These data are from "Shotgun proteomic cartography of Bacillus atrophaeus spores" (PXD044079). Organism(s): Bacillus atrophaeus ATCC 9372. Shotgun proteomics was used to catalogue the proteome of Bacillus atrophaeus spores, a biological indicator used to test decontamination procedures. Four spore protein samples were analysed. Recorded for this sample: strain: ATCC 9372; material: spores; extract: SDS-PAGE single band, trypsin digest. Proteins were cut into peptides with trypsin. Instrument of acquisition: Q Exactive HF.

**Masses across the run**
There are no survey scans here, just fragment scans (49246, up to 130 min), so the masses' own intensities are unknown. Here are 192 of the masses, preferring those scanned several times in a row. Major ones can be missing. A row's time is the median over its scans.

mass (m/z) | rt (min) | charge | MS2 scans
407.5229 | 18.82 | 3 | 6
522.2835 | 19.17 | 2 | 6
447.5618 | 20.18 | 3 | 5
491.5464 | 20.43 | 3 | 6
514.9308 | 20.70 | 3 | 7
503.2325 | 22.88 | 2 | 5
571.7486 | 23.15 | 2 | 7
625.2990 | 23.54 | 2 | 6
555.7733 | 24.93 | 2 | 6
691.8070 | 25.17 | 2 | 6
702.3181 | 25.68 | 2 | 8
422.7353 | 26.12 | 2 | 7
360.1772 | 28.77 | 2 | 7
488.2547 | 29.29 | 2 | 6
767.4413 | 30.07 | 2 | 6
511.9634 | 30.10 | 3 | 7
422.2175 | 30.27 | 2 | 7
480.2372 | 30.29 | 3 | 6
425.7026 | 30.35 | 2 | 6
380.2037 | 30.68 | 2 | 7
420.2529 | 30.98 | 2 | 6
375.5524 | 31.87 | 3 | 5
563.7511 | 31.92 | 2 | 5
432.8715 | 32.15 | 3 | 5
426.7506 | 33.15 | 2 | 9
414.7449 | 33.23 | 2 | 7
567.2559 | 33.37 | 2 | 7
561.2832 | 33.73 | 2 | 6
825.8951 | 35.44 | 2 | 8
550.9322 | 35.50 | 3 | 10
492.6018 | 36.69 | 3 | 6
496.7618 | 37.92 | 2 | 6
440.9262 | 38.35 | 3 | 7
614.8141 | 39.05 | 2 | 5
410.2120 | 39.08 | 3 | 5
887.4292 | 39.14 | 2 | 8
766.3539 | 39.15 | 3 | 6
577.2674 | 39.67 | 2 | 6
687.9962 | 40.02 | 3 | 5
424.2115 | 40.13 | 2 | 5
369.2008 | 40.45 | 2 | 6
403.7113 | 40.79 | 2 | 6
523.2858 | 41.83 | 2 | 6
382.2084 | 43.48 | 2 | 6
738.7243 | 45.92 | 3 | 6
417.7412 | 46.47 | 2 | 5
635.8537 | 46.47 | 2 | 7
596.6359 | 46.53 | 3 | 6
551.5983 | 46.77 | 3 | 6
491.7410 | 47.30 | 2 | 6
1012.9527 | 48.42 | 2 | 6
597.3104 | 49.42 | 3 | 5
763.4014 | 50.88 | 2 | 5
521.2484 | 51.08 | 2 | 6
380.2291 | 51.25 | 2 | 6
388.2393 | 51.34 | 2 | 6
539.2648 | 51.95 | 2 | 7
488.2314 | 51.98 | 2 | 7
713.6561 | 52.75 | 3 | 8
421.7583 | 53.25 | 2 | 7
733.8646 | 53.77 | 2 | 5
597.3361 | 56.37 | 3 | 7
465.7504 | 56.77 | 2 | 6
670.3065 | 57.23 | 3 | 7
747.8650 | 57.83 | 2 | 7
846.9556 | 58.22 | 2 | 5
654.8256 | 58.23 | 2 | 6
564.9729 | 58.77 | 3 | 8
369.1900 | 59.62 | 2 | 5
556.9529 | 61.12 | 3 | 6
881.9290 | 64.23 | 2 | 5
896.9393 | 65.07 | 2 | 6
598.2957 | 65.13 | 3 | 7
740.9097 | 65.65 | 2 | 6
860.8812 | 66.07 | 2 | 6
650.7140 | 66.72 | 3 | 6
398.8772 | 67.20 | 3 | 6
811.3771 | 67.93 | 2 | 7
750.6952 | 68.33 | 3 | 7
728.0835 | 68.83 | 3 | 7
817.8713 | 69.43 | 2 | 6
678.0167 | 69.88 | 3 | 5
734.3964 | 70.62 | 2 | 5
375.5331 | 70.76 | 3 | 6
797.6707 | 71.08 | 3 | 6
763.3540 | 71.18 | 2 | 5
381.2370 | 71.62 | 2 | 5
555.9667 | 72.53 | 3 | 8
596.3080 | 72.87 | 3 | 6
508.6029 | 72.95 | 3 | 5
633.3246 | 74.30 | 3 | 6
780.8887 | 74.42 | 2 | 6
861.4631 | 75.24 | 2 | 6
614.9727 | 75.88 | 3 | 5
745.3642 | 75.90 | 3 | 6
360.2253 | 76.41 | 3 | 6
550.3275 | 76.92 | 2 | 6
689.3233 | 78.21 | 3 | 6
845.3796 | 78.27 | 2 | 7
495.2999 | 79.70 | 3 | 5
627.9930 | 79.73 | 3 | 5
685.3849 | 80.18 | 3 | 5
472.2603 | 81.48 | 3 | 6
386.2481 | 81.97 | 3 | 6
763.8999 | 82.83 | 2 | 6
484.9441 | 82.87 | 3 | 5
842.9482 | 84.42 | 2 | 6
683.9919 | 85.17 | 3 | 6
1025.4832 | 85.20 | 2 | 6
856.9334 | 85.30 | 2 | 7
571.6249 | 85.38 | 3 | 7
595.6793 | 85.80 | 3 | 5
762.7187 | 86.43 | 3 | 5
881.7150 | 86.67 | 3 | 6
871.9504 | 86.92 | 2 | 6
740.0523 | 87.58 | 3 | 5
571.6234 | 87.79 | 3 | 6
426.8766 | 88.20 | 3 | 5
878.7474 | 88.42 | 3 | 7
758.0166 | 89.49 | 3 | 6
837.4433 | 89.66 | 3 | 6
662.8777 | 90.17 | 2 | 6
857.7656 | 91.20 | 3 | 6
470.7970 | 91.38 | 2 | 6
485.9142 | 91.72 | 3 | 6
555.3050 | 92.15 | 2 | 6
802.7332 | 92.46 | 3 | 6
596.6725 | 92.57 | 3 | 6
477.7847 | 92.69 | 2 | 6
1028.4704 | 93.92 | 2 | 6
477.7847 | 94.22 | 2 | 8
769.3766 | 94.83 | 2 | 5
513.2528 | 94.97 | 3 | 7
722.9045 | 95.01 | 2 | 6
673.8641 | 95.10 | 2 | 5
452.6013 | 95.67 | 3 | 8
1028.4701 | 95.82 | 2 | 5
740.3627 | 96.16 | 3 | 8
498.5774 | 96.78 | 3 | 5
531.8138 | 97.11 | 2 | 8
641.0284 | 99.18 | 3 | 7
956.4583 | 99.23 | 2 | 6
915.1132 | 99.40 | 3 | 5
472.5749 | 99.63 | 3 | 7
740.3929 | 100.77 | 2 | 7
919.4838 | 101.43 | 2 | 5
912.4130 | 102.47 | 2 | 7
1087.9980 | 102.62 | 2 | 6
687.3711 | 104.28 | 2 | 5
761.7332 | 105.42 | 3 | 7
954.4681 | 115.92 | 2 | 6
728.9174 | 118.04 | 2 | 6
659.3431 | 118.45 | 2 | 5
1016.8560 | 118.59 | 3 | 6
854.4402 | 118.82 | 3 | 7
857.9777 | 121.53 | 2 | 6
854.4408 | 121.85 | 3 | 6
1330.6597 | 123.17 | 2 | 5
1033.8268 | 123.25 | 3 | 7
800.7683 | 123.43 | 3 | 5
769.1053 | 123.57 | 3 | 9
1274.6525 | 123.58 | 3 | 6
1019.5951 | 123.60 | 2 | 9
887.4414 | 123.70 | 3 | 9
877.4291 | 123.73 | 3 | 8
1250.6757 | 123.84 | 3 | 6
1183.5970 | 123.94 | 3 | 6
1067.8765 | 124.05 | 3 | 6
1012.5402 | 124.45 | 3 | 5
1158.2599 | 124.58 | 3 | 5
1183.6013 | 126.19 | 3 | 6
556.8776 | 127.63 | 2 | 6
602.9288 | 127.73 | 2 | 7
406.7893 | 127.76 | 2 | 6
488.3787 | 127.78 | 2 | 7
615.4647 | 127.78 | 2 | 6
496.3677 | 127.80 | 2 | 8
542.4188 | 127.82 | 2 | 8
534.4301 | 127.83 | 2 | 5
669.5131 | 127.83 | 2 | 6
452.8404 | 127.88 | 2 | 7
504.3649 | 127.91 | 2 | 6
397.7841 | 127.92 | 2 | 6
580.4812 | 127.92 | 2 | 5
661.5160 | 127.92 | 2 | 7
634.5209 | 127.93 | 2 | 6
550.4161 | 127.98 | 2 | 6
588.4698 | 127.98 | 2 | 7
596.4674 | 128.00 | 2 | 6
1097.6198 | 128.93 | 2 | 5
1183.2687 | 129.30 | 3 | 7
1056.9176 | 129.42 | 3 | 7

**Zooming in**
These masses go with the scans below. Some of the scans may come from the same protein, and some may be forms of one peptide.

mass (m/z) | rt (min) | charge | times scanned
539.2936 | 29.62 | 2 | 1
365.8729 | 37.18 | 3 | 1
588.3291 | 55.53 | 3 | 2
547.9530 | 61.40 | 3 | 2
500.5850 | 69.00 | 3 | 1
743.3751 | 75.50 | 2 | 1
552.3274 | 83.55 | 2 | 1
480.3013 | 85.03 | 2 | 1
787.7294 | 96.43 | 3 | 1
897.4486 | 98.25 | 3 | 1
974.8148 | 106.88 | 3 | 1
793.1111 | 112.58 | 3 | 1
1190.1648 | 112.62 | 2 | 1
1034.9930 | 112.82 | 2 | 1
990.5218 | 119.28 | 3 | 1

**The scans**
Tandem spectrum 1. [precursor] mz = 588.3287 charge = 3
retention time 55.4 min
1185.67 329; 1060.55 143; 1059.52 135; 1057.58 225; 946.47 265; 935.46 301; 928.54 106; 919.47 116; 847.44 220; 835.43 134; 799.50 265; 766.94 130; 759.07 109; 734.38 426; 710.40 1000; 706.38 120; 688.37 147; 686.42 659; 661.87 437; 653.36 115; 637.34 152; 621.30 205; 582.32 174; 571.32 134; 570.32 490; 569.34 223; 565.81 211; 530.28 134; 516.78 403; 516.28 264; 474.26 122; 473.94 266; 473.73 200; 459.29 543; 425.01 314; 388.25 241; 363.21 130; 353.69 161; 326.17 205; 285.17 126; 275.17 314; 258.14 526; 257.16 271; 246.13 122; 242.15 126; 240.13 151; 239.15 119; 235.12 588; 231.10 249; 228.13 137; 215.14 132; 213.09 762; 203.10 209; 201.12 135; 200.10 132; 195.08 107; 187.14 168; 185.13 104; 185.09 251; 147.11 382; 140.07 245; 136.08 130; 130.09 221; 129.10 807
Annotated peaks:
| m/z | ion |
|---|---|
| 147.11 | y1 |
| 275.17 | y2 |
| 388.25 | y3 |
| 459.29 | y4 |
| 686.42 | y6 |
| 799.50 | y7 |
| 928.54 | y8 |
| 1057.58 | y9 |
| 1185.67 | y10 |
| 661.87 | y11 2+ |
| 710.40 | y12 2+ |
| 473.94 | y12 3+ |
| 766.94 | y13 2+ |
| 231.10 | b2 |
| 706.38 | b6 |
| 353.69 | b6 2+ |
| 835.43 | b7 |
| 688.37 | b12 2+ |
| 129.10 | y1-H2O |
| 130.09 | y1-NH3 |
| 257.16 | y2-H2O |
| 258.14 | y2-NH3 |
| 570.32 | y5-NH3 |
| 653.36 | y11-NH3 2+ |
| 213.09 | b2-H2O |
| 326.17 | b3-H2O |
| 946.47 | b8-H2O |
| 473.73 | b8-H2O 2+ |
| 1060.55 | b9-NH3 |
| 530.28 | b9-H2O 2+ |
| 203.10 | a2 |
| 582.32 | precursor-H2O 3+ |
| 185.13 | int AI |
| 187.14 | int TL-CO |
| 200.10 | int QA |
| 215.14 | int TL |
| 228.13 | int VQ |
| 235.12 | int PH |
| 242.15 | int IQ |
| 363.21 | int PHK |
| 734.38 | int PHKEEI |
Sequence: ETLPHKEEIVQAIQK
Confidence in the match: very high
Other contenders: none found
From: RNA methyltransferase (BATR1942_01625, A0ABM5LU84)

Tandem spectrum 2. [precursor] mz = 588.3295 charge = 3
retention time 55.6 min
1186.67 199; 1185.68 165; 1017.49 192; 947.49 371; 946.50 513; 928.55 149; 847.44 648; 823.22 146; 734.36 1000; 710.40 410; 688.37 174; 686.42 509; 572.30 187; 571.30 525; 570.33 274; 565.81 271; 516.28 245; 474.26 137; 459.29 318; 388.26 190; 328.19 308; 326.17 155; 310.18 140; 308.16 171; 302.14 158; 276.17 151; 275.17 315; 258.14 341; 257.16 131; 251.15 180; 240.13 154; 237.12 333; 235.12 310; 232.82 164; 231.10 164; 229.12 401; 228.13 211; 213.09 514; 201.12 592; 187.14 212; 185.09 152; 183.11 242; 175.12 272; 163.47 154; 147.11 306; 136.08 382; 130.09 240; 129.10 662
The same precursor as scan 1 and at about the same time. The peaks in common include scan 1's y1, y2, y3, y4, y6, y8, y10 and y12 2+.
Annotated peaks:
| m/z | ion |
|---|---|
| 147.11 | y1 |
| 275.17 | y2 |
| 388.26 | y3 |
| 459.29 | y4 |
| 686.42 | y6 |
| 928.55 | y8 |
| 1185.68 | y10 |
| 710.40 | y12 2+ |
| 231.10 | b2 |
| 688.37 | b12 2+ |
| 129.10 | y1-H2O |
| 130.09 | y1-NH3 |
| 257.16 | y2-H2O |
| 258.14 | y2-NH3 |
| 570.33 | y5-NH3 |
| 213.09 | b2-H2O |
| 326.17 | b3-H2O |
Sequence: ETLPHKEEIVQAIQK
Confidence in the match: very high
Other contenders: none found
From: RNA methyltransferase (BATR1942_01625, A0ABM5LU84)

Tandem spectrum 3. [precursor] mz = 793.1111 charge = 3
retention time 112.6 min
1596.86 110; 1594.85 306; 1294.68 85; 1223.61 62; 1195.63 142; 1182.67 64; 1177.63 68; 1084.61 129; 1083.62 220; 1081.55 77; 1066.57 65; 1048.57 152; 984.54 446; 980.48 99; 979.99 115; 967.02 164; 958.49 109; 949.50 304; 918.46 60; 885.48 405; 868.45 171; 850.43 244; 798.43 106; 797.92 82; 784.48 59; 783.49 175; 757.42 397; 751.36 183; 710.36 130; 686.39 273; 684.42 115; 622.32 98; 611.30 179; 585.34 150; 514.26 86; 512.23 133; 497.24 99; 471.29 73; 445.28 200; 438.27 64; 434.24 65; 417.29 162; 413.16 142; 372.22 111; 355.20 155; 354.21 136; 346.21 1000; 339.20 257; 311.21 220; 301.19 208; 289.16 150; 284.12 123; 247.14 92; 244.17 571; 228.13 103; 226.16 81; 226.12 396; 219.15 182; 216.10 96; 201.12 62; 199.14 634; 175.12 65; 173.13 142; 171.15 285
Annotated peaks:
| m/z | ion |
|---|---|
| 244.17 | y2 |
| 372.22 | y3 |
| 471.29 | y4 |
| 585.34 | y5 |
| 686.39 | y6 |
| 757.42 | y7 |
| 885.48 | y8 |
| 984.54 | y9 |
| 1083.62 | y10 |
| 1182.67 | y11 |
| 1594.85 | y15 |
| 797.92 | y15 2+ |
| 967.02 | y19 2+ |
| 199.14 | b2 |
| 346.21 | b3 |
| 445.28 | b4 |
| 783.49 | b8 |
| 1066.57 | b11 |
| 1195.63 | b12 |
| 1294.68 | b13 |
| 226.16 | y2-H2O |
| 354.21 | y3-H2O |
| 355.20 | y3-NH3 |
| 868.45 | y8-NH3 |
| 434.24 | y8-H2O 2+ |
| 958.49 | y19-NH3 2+ |
| 1048.57 | b11-H2O |
| 1177.63 | b12-H2O |
| 171.15 | a2 |
| 417.29 | a4 |
| 216.10 | int TN |
| 219.15 | int VF-CO |
| 226.12 | int QP |
| 228.13 | int VQ |
| 247.14 | int VF |
| 284.12 | int PGE |
| 339.20 | int PGAL |
| 413.16 | int PGEE |
| 512.23 | int PGEEV |
| 611.30 | int PGEEVV |
Sequence: VVFVPGALPGEEVVVQATNVQPK
Confidence in the match: very high
Other contenders: none found
From: RNA methyltransferase (BATR1942_01625, A0ABM5LU84)

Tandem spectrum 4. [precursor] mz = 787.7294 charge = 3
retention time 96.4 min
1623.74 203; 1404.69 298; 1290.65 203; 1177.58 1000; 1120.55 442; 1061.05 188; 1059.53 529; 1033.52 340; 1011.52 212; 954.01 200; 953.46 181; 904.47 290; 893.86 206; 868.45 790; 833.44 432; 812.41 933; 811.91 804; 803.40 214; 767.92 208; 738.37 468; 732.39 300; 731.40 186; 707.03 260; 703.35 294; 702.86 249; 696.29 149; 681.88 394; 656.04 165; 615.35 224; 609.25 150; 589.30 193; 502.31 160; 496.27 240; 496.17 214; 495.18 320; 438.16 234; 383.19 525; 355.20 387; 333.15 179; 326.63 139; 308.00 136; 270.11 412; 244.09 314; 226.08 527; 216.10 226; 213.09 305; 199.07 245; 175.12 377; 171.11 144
Annotated peaks:
| m/z | ion |
|---|---|
| 175.12 | y1 |
| 502.31 | y4 |
| 732.39 | y6 |
| 833.44 | y7 |
| 904.47 | y8 |
| 1033.52 | y9 |
| 1120.55 | y10 |
| 1177.58 | y11 |
| 589.30 | y11 2+ |
| 1290.65 | y12 |
| 1404.69 | y13 |
| 702.86 | y13 2+ |
| 738.37 | y14 2+ |
| 811.91 | y15 2+ |
| 868.45 | y16 2+ |
| 1059.53 | y20 2+ |
| 244.09 | b2 |
| 803.40 | y15-NH3 2+ |
| 226.08 | b2-H2O |
| 438.16 | b4-H2O |
| 495.18 | b5-H2O |
| 496.17 | b5-NH3 |
| 609.25 | b6-NH3 |
| 216.10 | a2 |
| 171.11 | int GL |
| 213.09 | int PD |
| 270.11 | int PDG |
| 333.15 | int FAN |
| 383.19 | int PDGL |
| 496.27 | int PDGLI |
| 812.41 | y15 2+ isotope |
Sequence: ENPDGLIFANLGSEATTEQAKR
Confidence in the match: very high
Other contenders: none found
From: Isopentenyl-diphosphate delta-isomerase (fni, A0ABN3ZF24)

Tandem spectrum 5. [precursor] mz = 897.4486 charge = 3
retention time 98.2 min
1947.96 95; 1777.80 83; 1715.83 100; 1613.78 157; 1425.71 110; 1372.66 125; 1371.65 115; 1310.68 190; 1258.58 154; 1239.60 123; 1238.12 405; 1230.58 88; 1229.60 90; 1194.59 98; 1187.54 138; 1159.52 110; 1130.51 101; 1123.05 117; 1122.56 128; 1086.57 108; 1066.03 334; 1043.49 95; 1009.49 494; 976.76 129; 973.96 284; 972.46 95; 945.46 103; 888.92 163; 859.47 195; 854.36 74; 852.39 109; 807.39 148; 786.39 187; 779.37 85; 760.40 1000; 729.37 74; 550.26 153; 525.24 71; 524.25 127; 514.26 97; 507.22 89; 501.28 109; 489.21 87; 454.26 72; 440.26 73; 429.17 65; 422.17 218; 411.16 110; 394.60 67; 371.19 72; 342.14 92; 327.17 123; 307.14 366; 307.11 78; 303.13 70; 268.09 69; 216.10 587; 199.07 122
Annotated peaks:
| m/z | ion |
|---|---|
| 307.14 | y2 |
| 422.17 | y3 |
| 550.26 | y4 |
| 760.40 | y6 |
| 859.47 | y7 |
| 1310.68 | y11 |
| 1425.71 | y12 |
| 1613.78 | y14 |
| 807.39 | y14 2+ |
| 888.92 | y15 2+ |
| 945.46 | y16 2+ |
| 973.96 | y17 2+ |
| 1009.49 | y18 2+ |
| 1066.03 | y19 2+ |
| 1122.56 | y20 2+ |
| 1194.59 | y22 2+ |
| 1238.12 | y23 2+ |
| 216.10 | b2 |
| 303.13 | b3 |
| 1229.60 | y23-NH3 2+ |
| 199.07 | b2-NH3 |
| 342.14 | b4-H2O |
| 429.17 | b5-H2O |
Sequence: SQSGSIIAGLYGMDSHNIVPIKDC[+57.0215]K
Confidence in the match: very high
Other contenders: none found
From: RNA methyltransferase (BATR1942_01625, A0ABM5LU84)

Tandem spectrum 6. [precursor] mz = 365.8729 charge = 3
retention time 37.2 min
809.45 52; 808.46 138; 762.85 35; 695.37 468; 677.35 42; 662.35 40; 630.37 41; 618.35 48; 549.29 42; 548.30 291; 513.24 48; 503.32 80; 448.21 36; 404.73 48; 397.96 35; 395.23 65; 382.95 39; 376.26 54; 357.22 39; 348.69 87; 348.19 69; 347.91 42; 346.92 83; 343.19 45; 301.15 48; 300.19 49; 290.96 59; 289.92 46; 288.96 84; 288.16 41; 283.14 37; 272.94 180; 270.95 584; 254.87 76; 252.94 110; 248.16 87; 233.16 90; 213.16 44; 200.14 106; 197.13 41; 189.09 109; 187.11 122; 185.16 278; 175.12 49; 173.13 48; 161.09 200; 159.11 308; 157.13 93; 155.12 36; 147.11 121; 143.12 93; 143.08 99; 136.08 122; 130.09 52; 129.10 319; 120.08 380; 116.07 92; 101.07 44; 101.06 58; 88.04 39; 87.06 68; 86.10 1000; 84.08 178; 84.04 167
Annotated peaks:
| m/z | ion |
|---|---|
| 147.11 | y1 |
| 248.16 | y2 |
| 376.26 | y3 |
| 695.37 | y6 |
| 348.19 | y6 2+ |
| 808.46 | y7 |
| 404.73 | y7 2+ |
| 189.09 | b2 |
| 288.16 | b3 |
| 548.30 | b5 |
| 129.10 | y1-H2O |
| 130.09 | y1-NH3 |
| 116.07 | y2-NH3 2+ |
| 161.09 | a2 |
| 159.11 | int SV-CO |
| 185.16 | int VI-CO |
| 187.11 | int SV |
| 213.16 | int VI |
| 300.19 | int SVI |
| 301.15 | int GDK |
| 84.08 | imm(K-NH3) |
| 86.10 | imm(L/I) |
| 88.04 | imm(D) |
| 120.08 | imm(F) |
Sequence: TSVIFGDKTK
Confidence in the match: very high
Other contenders: none found
From: RNA methyltransferase (BATR1942_01625, A0ABM5LU84)

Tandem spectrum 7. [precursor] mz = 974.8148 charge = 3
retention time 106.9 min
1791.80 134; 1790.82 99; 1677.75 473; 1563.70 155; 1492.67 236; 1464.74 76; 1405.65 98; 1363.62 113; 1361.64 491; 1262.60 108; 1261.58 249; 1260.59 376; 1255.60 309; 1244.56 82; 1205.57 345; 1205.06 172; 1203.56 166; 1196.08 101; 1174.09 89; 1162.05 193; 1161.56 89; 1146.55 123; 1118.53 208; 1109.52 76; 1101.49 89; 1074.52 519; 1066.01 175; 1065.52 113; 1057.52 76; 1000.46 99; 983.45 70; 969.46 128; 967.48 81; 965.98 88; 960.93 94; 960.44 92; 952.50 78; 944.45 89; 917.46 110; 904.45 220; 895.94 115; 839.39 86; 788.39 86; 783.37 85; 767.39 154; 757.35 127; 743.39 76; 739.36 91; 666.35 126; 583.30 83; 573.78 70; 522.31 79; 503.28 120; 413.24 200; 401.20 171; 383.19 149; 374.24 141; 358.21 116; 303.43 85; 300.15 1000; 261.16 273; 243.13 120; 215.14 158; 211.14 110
Annotated peaks:
| m/z | ion |
|---|---|
| 261.16 | y2 |
| 374.24 | y3 |
| 503.28 | y4 |
| 666.35 | y5 |
| 767.39 | y6 |
| 904.45 | y7 |
| 1146.55 | y10 |
| 573.78 | y10 2+ |
| 1203.56 | y11 |
| 1260.59 | y12 |
| 1361.64 | y13 |
| 1492.67 | y14 |
| 1563.70 | y15 |
| 1677.75 | y16 |
| 839.39 | y16 2+ |
| 1790.82 | y17 |
| 895.94 | y17 2+ |
| 969.46 | y18 2+ |
| 1074.52 | y20 2+ |
| 1161.56 | y22 2+ |
| 1205.06 | y23 2+ |
| 1255.60 | y24 2+ |
| 300.15 | b3 |
| 413.24 | b4 |
| 243.13 | y4-H2O 2+ |
| 960.44 | y18-H2O 2+ |
| 960.93 | y18-NH3 2+ |
| 1065.52 | y20-H2O 2+ |
| 1066.01 | y20-NH3 2+ |
| 1109.52 | y21-NH3 2+ |
| 1196.08 | y23-H2O 2+ |
| 583.30 | b6-H2O |
| 211.14 | int PI |
| 215.14 | int LT |
| 358.21 | int PIF |
| 401.20 | int GELT |
Sequence: IGELTSSSPIFINAMTGGGGQHTYEINK
Confidence in the match: very high
Other contenders: none found
From: Isopentenyl-diphosphate delta-isomerase (fni, A0ABN3ZF24)

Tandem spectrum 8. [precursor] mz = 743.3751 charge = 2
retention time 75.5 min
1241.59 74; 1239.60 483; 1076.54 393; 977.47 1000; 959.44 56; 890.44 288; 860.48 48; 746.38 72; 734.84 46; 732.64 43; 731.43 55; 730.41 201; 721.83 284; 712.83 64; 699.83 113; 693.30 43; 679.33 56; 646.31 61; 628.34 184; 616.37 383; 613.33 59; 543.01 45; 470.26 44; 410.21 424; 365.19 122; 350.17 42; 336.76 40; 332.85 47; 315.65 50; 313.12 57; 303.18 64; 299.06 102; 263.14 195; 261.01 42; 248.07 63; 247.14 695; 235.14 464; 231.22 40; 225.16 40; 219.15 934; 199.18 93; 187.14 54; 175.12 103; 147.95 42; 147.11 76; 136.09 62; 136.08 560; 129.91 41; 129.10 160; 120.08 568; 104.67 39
Annotated peaks:
| m/z | ion |
|---|---|
| 147.11 | y1 |
| 616.37 | y6 |
| 730.41 | y7 |
| 890.44 | y8 |
| 977.47 | y9 |
| 1076.54 | y10 |
| 1239.60 | y11 |
| 247.14 | b2 |
| 410.21 | b3 |
| 129.10 | y1-H2O |
| 219.15 | a2 |
| 235.14 | int VY-CO |
| 248.07 | int SC[+57.0215] |
| 263.14 | int VY |
| 470.26 | int PSTLA |
| 120.08 | imm(F) |
| 136.08 | imm(Y) |
Sequence: FVYVSC[+57.0215]NPSTLAK
Confidence in the match: very high
Other contenders: none found
From: RNA methyltransferase (BATR1942_01625, A0ABM5LU84)

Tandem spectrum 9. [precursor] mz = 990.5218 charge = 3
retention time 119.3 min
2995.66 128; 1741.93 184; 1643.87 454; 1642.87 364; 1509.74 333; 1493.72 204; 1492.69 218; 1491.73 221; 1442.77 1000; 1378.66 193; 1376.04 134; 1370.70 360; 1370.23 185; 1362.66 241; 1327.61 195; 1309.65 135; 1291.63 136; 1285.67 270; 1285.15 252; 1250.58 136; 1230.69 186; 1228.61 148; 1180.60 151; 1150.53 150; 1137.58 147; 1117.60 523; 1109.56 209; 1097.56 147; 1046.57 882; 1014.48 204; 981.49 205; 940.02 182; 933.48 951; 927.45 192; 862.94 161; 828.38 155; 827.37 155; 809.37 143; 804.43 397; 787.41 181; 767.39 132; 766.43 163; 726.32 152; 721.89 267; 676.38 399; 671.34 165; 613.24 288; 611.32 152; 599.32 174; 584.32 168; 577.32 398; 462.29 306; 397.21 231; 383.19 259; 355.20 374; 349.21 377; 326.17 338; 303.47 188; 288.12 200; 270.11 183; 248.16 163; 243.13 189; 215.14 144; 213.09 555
Annotated peaks:
| m/z | ion |
|---|---|
| 248.16 | y2 |
| 349.21 | y3 |
| 462.29 | y4 |
| 577.32 | y5 |
| 676.38 | y6 |
| 804.43 | y7 |
| 933.48 | y8 |
| 1046.57 | y9 |
| 1117.60 | y10 |
| 1230.69 | y11 |
| 1442.77 | y13 |
| 721.89 | y13 2+ |
| 1642.87 | y15 |
| 1741.93 | y16 |
| 1370.23 | y25 2+ |
| 288.12 | b3 |
| 787.41 | y7-NH3 |
| 213.09 | b2-H2O |
| 270.11 | b3-H2O |
| 383.19 | b4-H2O |
| 613.24 | b6-H2O |
| 726.32 | b7-H2O |
| 827.37 | b8-H2O |
| 1309.65 | b12-H2O |
| 1509.74 | b14-H2O |
| 215.14 | int IT |
| 243.13 | int LE |
| 326.17 | int LPD |
| 1643.87 | y15 isotope |
Sequence: ETGLDDITFVHVSLPDLALEQVDITTK
Confidence in the match: very high
Other contenders: none found
From: Isopentenyl-diphosphate delta-isomerase (fni, A0ABN3ZF24)

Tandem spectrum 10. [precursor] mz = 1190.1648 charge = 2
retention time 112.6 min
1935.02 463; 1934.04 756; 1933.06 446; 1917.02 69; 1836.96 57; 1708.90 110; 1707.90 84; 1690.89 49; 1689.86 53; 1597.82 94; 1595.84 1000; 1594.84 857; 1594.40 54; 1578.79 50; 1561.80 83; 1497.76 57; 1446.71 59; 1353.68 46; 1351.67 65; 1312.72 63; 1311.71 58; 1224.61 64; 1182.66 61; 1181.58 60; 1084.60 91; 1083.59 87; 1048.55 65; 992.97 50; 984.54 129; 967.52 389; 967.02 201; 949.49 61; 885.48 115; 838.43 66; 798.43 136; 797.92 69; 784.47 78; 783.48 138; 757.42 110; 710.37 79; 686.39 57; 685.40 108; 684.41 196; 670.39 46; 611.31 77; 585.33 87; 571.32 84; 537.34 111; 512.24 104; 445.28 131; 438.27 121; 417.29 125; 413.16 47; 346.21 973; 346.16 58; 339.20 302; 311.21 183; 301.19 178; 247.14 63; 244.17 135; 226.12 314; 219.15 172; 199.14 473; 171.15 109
Annotated peaks:
| m/z | ion |
|---|---|
| 244.17 | y2 |
| 585.33 | y5 |
| 686.39 | y6 |
| 757.42 | y7 |
| 885.48 | y8 |
| 984.54 | y9 |
| 1311.71 | y12 |
| 1497.76 | y14 |
| 1594.84 | y15 |
| 797.92 | y15 2+ |
| 1707.90 | y16 |
| 1933.06 | y19 |
| 967.02 | y19 2+ |
| 199.14 | b2 |
| 346.21 | b3 |
| 445.28 | b4 |
| 670.39 | b7 |
| 783.48 | b8 |
| 967.52 | y9-NH3 |
| 1690.89 | y16-NH3 |
| 171.15 | a2 |
| 417.29 | a4 |
| 219.15 | int VF-CO |
| 226.12 | int QP |
| 247.14 | int VF |
| 339.20 | int PGAL |
| 413.16 | int PGEE |
| 512.24 | int PGEEV |
| 611.31 | int PGEEVV |
| 1312.72 | y12 isotope |
| 1595.84 | y15 isotope |
| 1708.90 | y16 isotope |
Sequence: VVFVPGALPGEEVVVQATNVQPK picked at isotope +2
Confidence in the match: very high
Other contenders: none found
From: RNA methyltransferase (BATR1942_01625, A0ABM5LU84)

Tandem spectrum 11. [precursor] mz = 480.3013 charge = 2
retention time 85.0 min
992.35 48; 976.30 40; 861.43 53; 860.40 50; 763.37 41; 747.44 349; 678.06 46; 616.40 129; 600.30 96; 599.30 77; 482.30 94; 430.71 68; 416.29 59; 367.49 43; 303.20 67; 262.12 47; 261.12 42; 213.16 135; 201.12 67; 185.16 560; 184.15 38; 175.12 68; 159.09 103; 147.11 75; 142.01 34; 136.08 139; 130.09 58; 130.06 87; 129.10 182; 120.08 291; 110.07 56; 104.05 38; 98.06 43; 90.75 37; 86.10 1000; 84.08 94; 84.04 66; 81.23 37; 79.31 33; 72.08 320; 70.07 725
Annotated peaks:
| m/z | ion |
|---|---|
| 147.11 | y1 |
| 303.20 | y3 |
| 416.29 | y4 |
| 616.40 | y6 |
| 747.44 | y7 |
| 213.16 | b2 |
| 129.10 | y1-H2O |
| 130.09 | y1-NH3 |
| 185.16 | a2 |
| 201.12 | int TV |
| 72.08 | imm(V) |
| 84.08 | imm(K-NH3) |
| 86.10 | imm(L/I) |
| 104.05 | imm(M) |
Sequence: VIMTVLGVK
Confidence in the match: very high
Other contenders: none found
From: Isopentenyl-diphosphate delta-isomerase (fni, A0ABN3ZF24)

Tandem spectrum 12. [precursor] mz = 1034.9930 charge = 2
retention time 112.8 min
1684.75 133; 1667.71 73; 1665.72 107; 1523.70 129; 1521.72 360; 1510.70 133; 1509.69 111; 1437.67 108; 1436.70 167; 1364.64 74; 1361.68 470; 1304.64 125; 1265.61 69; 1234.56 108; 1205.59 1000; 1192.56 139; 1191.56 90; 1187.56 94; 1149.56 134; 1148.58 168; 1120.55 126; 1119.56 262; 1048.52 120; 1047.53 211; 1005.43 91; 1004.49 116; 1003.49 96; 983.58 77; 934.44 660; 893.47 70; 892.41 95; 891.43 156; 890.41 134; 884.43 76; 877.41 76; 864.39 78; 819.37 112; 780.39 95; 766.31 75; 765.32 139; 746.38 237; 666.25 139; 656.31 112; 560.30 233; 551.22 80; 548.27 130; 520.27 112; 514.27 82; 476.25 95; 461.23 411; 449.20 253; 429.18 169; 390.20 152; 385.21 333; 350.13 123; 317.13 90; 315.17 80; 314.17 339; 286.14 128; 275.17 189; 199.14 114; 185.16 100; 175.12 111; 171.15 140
Annotated peaks:
| m/z | ion |
|---|---|
| 275.17 | y3 |
| 390.20 | y4 |
| 461.23 | y5 |
| 560.30 | y6 |
| 746.38 | y7 |
| 877.41 | y8 |
| 934.44 | y9 |
| 1047.53 | y10 |
| 1148.58 | y11 |
| 1205.59 | y12 |
| 1361.68 | y14 |
| 1521.72 | y15 |
| 199.14 | b2 |
| 314.17 | b3 |
| 385.21 | b4 |
| 548.27 | b5 |
| 765.32 | b7 |
| 864.39 | b8 |
| 1192.56 | b12 |
| 1509.69 | b14 |
| 171.15 | a2 |
| 520.27 | a5 |
| 286.14 | int VDA |
| 315.17 | int GVGT |
| 317.13 | int C[+57.0215]GV |
| 350.13 | int DAY |
| 449.20 | int VDAY |
| 1510.70 | b14 isotope |
Sequence: VVDAYC[+57.0215]GVGTIGMWVADGAK
Confidence in the match: very high
Other contenders: none found
From: RNA methyltransferase (BATR1942_01625, A0ABM5LU84)

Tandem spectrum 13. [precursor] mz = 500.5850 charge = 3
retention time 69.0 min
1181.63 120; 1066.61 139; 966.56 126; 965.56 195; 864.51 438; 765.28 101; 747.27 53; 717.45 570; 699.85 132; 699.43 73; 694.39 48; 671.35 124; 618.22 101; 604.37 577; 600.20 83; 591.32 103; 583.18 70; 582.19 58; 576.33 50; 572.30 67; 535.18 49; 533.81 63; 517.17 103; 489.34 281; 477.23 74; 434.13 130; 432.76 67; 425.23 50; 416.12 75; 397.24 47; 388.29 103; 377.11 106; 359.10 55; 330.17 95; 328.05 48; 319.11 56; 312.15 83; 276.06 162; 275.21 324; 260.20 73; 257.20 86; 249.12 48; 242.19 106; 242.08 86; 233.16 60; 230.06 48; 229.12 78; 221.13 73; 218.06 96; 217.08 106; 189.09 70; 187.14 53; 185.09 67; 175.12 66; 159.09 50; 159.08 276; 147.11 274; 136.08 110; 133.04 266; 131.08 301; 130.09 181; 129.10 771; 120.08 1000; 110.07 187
Annotated peaks:
| m/z | ion |
|---|---|
| 147.11 | y1 |
| 275.21 | y2 |
| 388.29 | y3 |
| 489.34 | y4 |
| 604.37 | y5 |
| 717.45 | y6 |
| 864.51 | y7 |
| 432.76 | y7 2+ |
| 965.56 | y8 |
| 1066.61 | y9 |
| 533.81 | y9 2+ |
| 1181.63 | y10 |
| 591.32 | y10 2+ |
| 699.85 | y12 2+ |
| 159.08 | b2 |
| 319.11 | b3 |
| 434.13 | b4 |
| 535.18 | b5 |
| 129.10 | y1-H2O |
| 130.09 | y1-NH3 |
| 257.20 | y2-H2O |
| 699.43 | y6-H2O |
| 416.12 | b4-H2O |
| 517.17 | b5-H2O |
| 618.22 | b6-H2O |
| 765.28 | b7-H2O |
| 131.08 | a2 |
| 189.09 | int DT-CO |
| 217.08 | int DT |
| 218.06 | int GC[+57.0215] |
| 221.13 | int TF-CO |
| 229.12 | int LD |
| 242.19 | int IK |
| 249.12 | int TF |
| 276.06 | int C[+57.0215]D |
| 312.15 | int LDT-H2O |
| 330.17 | int LDT |
| 359.10 | int C[+57.0215]DT-H2O |
| 377.11 | int C[+57.0215]DT |
| 477.23 | int TFLD |
| 120.08 | imm(F) |
| 133.04 | imm(C(cam)) |
Sequence: TGC[+57.0215]DTTFLDTIKK
Confidence in the match: very high
Other contenders: none found
From: RNA methyltransferase (BATR1942_01625, A0ABM5LU84)

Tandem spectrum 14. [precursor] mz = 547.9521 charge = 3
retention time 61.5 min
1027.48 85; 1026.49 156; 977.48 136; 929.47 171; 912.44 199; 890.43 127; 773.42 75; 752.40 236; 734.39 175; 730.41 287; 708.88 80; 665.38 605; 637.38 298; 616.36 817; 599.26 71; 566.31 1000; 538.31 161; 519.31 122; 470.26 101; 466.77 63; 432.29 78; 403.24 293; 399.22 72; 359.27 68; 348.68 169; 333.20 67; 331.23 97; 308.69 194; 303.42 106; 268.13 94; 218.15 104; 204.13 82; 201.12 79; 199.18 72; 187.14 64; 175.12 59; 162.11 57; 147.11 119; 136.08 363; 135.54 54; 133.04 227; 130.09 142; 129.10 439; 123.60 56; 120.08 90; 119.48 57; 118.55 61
Compared with scan 8, this peptide measures about 156.10 Da heavier. Shared peaks include that scan's y1, y6, y7, y8 and y9. Shifted by that mass: scan 8's b2 to 403.24 (b3 here), b3 to 566.31 (b4 here).
Annotated peaks:
| m/z | ion |
|---|---|
| 147.11 | y1 |
| 218.15 | y2 |
| 331.23 | y3 |
| 432.29 | y4 |
| 519.31 | y5 |
| 616.36 | y6 |
| 308.69 | y6 2+ |
| 730.41 | y7 |
| 890.43 | y8 |
| 977.48 | y9 |
| 403.24 | b3 |
| 566.31 | b4 |
| 665.38 | b5 |
| 333.20 | b5 2+ |
| 752.40 | b6 |
| 912.44 | b7 |
| 1026.49 | b8 |
| 129.10 | y1-H2O |
| 130.09 | y1-NH3 |
| 201.12 | y2-NH3 |
| 734.39 | b6-H2O |
| 538.31 | a4 |
| 637.38 | a5 |
| 470.26 | int PSTLA |
| 120.08 | imm(F) |
| 133.04 | imm(C(cam)) |
| 136.08 | imm(Y) |
Sequence: RFVYVSC[+57.0215]NPSTLAK
Confidence in the match: very high
Other contenders: none found
From: RNA methyltransferase (BATR1942_01625, A0ABM5LU84)

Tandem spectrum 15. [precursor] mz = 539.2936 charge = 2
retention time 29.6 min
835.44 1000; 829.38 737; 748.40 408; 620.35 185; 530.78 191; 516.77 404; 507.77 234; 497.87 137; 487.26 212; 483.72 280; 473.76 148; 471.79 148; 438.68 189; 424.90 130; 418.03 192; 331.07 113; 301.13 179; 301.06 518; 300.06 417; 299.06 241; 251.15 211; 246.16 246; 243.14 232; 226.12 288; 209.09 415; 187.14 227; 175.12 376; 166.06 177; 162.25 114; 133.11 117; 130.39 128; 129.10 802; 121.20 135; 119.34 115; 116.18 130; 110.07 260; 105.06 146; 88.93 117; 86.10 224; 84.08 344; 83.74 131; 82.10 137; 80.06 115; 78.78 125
Annotated peaks:
| m/z | ion |
|---|---|
| 175.12 | y1 |
| 620.35 | y5 |
| 748.40 | y6 |
| 835.44 | y7 |
| 243.14 | b2 |
| 473.76 | y8-NH3 2+ |
| 226.12 | b2-NH3 |
| 530.78 | precursor-NH3 2+ |
| 84.08 | imm(K-NH3) |
| 86.10 | imm(L/I) |
Sequence: NKSQFQIGR
Confidence in the match: very high
Other contenders: none found
From: RNA methyltransferase (BATR1942_01625, A0ABM5LU84)

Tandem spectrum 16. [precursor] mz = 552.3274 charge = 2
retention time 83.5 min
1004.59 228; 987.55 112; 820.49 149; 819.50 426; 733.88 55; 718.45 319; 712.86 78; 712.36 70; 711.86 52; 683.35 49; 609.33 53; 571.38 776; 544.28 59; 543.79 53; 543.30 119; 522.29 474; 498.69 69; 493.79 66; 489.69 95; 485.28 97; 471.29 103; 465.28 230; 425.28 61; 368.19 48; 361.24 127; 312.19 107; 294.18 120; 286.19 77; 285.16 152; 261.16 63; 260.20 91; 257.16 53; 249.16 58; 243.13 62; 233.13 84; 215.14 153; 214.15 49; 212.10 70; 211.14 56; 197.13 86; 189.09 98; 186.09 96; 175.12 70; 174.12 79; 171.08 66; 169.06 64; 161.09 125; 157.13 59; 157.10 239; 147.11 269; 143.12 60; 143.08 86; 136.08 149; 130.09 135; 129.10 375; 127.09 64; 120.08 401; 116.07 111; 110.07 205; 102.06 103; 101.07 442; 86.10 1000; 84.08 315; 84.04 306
Annotated peaks:
| m/z | ion |
|---|---|
| 147.11 | y1 |
| 260.20 | y2 |
| 361.24 | y3 |
| 571.38 | y5 |
| 286.19 | y5 2+ |
| 718.45 | y6 |
| 819.50 | y7 |
| 157.10 | b2 |
| 285.16 | b3 |
| 130.09 | y1-NH3 |
| 465.28 | y8-H2O 2+ |
| 987.55 | y9-NH3 |
| 493.79 | y9-H2O 2+ |
| 368.19 | b4-H2O |
| 129.10 | a2 |
| 257.16 | a3 |
| 186.09 | int GQ |
| 197.13 | int LT-H2O |
| 211.14 | int PL |
| 215.14 | int LT |
| 294.18 | int PLT-H2O |
| 312.19 | int PLT |
| 425.28 | int PLTI |
| 84.04 | imm(Q-NH3) |
| 84.08 | imm(K-NH3) |
| 86.10 | imm(L/I) |
| 101.07 | imm(Q) |
| 120.08 | imm(F) |
Sequence: VGQTFPLTIK
Confidence in the match: very high
Other contenders: none found
From: RNA methyltransferase (BATR1942_01625, A0ABM5LU84)

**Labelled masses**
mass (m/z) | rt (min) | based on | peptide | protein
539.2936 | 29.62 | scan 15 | NKSQFQIGR | RNA methyltransferase (A0ABM5LU84)
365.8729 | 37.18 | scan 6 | TSVIFGDKTK | RNA methyltransferase (A0ABM5LU84)
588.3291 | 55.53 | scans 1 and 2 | ETLPHKEEIVQAIQK | RNA methyltransferase (A0ABM5LU84)
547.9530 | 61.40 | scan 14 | RFVYVSC[+57.0215]NPSTLAK | RNA methyltransferase (A0ABM5LU84)
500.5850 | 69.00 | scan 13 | TGC[+57.0215]DTTFLDTIKK | RNA methyltransferase (A0ABM5LU84)
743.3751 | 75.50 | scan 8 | FVYVSC[+57.0215]NPSTLAK | RNA methyltransferase (A0ABM5LU84)
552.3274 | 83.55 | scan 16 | VGQTFPLTIK | RNA methyltransferase (A0ABM5LU84)
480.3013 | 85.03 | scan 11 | VIMTVLGVK | fni
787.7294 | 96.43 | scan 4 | ENPDGLIFANLGSEATTEQAKR | fni
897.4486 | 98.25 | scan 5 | SQSGSIIAGLYGMDSHNIVPIKDC[+57.0215]K | RNA methyltransferase (A0ABM5LU84)
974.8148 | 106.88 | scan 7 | IGELTSSSPIFINAMTGGGGQHTYEINK | fni
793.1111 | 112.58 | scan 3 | VVFVPGALPGEEVVVQATNVQPK | RNA methyltransferase (A0ABM5LU84)
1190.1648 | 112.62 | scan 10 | VVFVPGALPGEEVVVQATNVQPK picked at isotope +2 | RNA methyltransferase (A0ABM5LU84)
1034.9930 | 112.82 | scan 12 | VVDAYC[+57.0215]GVGTIGMWVADGAK | RNA methyltransferase (A0ABM5LU84)
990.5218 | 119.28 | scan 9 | ETGLDDITFVHVSLPDLALEQVDITTK | fni

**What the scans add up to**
- Scans 1, 2, 3, 5, 6, 8, 10, 12, 13, 14, 15 and 16: 10 peptides of RNA methyltransferase (BATR1942_01625, A0ABM5LU84). These scans cover residues 14-23, 39-61, 140-173, 230-244, 261-270, 321-340, 398-410 and 415-428 of its 466 residues.
- Scans 4, 7, 9 and 11: 4 peptides of Isopentenyl-diphosphate delta-isomerase (fni, A0ABN3ZF24). These scans cover residues 22-76, 113-134 and 308-316 of its 349 residues.